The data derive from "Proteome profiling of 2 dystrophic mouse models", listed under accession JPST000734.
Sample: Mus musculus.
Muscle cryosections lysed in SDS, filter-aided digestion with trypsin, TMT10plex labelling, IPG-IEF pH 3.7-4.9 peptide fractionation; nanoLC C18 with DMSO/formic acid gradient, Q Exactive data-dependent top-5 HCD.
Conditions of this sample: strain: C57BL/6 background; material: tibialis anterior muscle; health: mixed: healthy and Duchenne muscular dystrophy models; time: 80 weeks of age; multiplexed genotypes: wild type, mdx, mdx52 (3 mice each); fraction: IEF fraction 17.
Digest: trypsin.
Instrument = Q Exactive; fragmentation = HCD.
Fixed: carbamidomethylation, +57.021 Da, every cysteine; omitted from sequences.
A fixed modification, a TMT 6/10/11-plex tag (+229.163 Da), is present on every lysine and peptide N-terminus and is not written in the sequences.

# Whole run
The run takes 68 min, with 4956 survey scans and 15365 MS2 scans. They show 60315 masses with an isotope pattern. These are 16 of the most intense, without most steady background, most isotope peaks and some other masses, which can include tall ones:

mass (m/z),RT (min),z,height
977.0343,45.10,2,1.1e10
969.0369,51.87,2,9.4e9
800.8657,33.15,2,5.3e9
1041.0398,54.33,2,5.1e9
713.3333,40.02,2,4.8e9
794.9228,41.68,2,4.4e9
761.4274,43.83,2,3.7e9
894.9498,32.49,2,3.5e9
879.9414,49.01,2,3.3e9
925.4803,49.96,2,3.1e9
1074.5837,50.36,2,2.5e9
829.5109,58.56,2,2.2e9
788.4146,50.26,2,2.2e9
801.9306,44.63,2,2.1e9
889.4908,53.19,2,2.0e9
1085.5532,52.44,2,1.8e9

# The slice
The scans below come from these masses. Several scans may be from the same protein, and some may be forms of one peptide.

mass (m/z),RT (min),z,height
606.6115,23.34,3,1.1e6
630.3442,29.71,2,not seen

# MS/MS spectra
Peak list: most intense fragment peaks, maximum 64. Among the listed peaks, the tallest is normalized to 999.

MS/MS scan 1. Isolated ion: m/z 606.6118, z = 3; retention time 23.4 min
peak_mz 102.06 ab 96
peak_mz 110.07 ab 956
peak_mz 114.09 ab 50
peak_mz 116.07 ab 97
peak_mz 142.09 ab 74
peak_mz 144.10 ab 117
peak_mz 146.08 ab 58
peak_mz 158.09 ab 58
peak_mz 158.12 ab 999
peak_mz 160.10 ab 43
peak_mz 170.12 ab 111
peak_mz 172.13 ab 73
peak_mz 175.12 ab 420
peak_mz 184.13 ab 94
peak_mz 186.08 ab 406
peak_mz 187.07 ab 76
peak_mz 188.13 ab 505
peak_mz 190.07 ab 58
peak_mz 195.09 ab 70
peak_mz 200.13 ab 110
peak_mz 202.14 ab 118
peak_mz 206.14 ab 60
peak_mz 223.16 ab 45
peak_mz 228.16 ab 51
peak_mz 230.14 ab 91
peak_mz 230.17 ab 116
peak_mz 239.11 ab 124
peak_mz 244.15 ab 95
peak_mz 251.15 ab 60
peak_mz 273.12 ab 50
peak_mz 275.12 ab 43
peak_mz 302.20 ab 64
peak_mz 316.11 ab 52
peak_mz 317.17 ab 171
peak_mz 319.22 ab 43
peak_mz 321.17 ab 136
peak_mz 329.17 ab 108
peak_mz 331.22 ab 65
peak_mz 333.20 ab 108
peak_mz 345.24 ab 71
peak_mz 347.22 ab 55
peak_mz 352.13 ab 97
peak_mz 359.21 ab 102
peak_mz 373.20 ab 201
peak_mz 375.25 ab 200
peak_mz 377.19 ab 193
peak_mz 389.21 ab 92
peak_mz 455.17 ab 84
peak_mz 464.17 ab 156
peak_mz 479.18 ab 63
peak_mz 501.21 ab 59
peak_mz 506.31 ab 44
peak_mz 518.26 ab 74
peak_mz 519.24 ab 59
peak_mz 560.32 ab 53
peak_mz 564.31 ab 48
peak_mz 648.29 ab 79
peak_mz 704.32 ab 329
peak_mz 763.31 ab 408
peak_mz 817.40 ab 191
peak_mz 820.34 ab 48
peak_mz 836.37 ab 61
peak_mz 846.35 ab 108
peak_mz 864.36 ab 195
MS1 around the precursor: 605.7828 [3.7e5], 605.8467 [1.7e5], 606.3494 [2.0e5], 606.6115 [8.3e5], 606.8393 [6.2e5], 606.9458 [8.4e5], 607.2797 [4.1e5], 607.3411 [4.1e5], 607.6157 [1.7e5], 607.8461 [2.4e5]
Possible peptides: {"ECEDTHLGEEVDR": "99%"}
Annotated peaks: Imm-H = 110.07; y1 = 175.12; b4 = 763.31; y6 = 704.32; b5 = 864.36; y7 = 817.40; cleaved tag = 230.17; b5-H2O = 846.35; b1 = 359.21; Imm-E = 102.06; y3 = 389.21; b3 = 648.29; y4 = 518.26; a1 = 331.22; a5 = 836.37; b2 = 519.24; b6++ = 501.21; y1-NH3 = 158.09; int. GEE = 316.11; y2-NH3 = 273.12

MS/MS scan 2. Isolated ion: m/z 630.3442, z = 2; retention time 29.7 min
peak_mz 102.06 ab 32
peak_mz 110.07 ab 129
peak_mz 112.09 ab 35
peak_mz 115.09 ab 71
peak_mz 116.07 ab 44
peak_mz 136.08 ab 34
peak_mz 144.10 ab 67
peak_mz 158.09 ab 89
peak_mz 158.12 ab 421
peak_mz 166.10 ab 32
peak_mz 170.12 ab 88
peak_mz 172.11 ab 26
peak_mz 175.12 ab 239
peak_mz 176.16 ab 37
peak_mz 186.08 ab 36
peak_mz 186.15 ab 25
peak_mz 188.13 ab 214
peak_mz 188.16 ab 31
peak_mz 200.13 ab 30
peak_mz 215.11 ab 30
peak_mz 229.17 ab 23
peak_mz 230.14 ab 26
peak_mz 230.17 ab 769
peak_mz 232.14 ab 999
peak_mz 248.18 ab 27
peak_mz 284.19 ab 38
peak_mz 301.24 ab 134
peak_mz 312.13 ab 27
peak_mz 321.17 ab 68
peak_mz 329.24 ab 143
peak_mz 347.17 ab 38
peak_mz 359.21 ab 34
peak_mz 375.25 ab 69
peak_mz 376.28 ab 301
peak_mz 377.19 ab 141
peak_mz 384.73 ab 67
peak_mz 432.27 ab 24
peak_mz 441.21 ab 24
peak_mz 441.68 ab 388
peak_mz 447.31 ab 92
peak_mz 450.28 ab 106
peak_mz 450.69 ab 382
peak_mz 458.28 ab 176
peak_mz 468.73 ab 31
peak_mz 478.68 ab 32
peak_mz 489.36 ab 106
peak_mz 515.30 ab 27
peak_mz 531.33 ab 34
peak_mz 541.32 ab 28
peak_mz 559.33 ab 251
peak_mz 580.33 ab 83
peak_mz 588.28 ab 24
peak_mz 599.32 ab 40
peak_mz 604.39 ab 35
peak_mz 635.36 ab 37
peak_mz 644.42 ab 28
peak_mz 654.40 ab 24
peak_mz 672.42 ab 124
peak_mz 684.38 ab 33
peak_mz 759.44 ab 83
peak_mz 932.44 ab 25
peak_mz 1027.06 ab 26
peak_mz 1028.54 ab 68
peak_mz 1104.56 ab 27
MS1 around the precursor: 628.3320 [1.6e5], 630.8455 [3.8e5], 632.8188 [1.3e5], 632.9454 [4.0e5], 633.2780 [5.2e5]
Possible peptides: {"VETISPGDGR": "99%"}
Annotated peaks: y2 = 232.14; cleaved tag = 230.17; b3 = 559.33; y1 = 175.12; b2 = 458.28; b1 = 329.24; a1 = 301.24; b4 = 672.42; y1-NH3 = 158.09; b5 = 759.44; b8 = 1028.54; y3 = 347.17; Imm-R-NH3 = 112.09; a3 = 531.33; Imm-E = 102.06; y2-NH3 = 215.11; a4 = 644.42; b3-H2O = 541.32; b4-H2O = 654.40; y6 = 588.28

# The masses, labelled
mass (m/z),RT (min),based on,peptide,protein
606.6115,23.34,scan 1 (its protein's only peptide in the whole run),ECEDTHLGEEVDR,Nrdc (rests on one peptide)
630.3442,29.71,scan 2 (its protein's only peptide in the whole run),VETISPGDGR,Fkbp1a (rests on one peptide)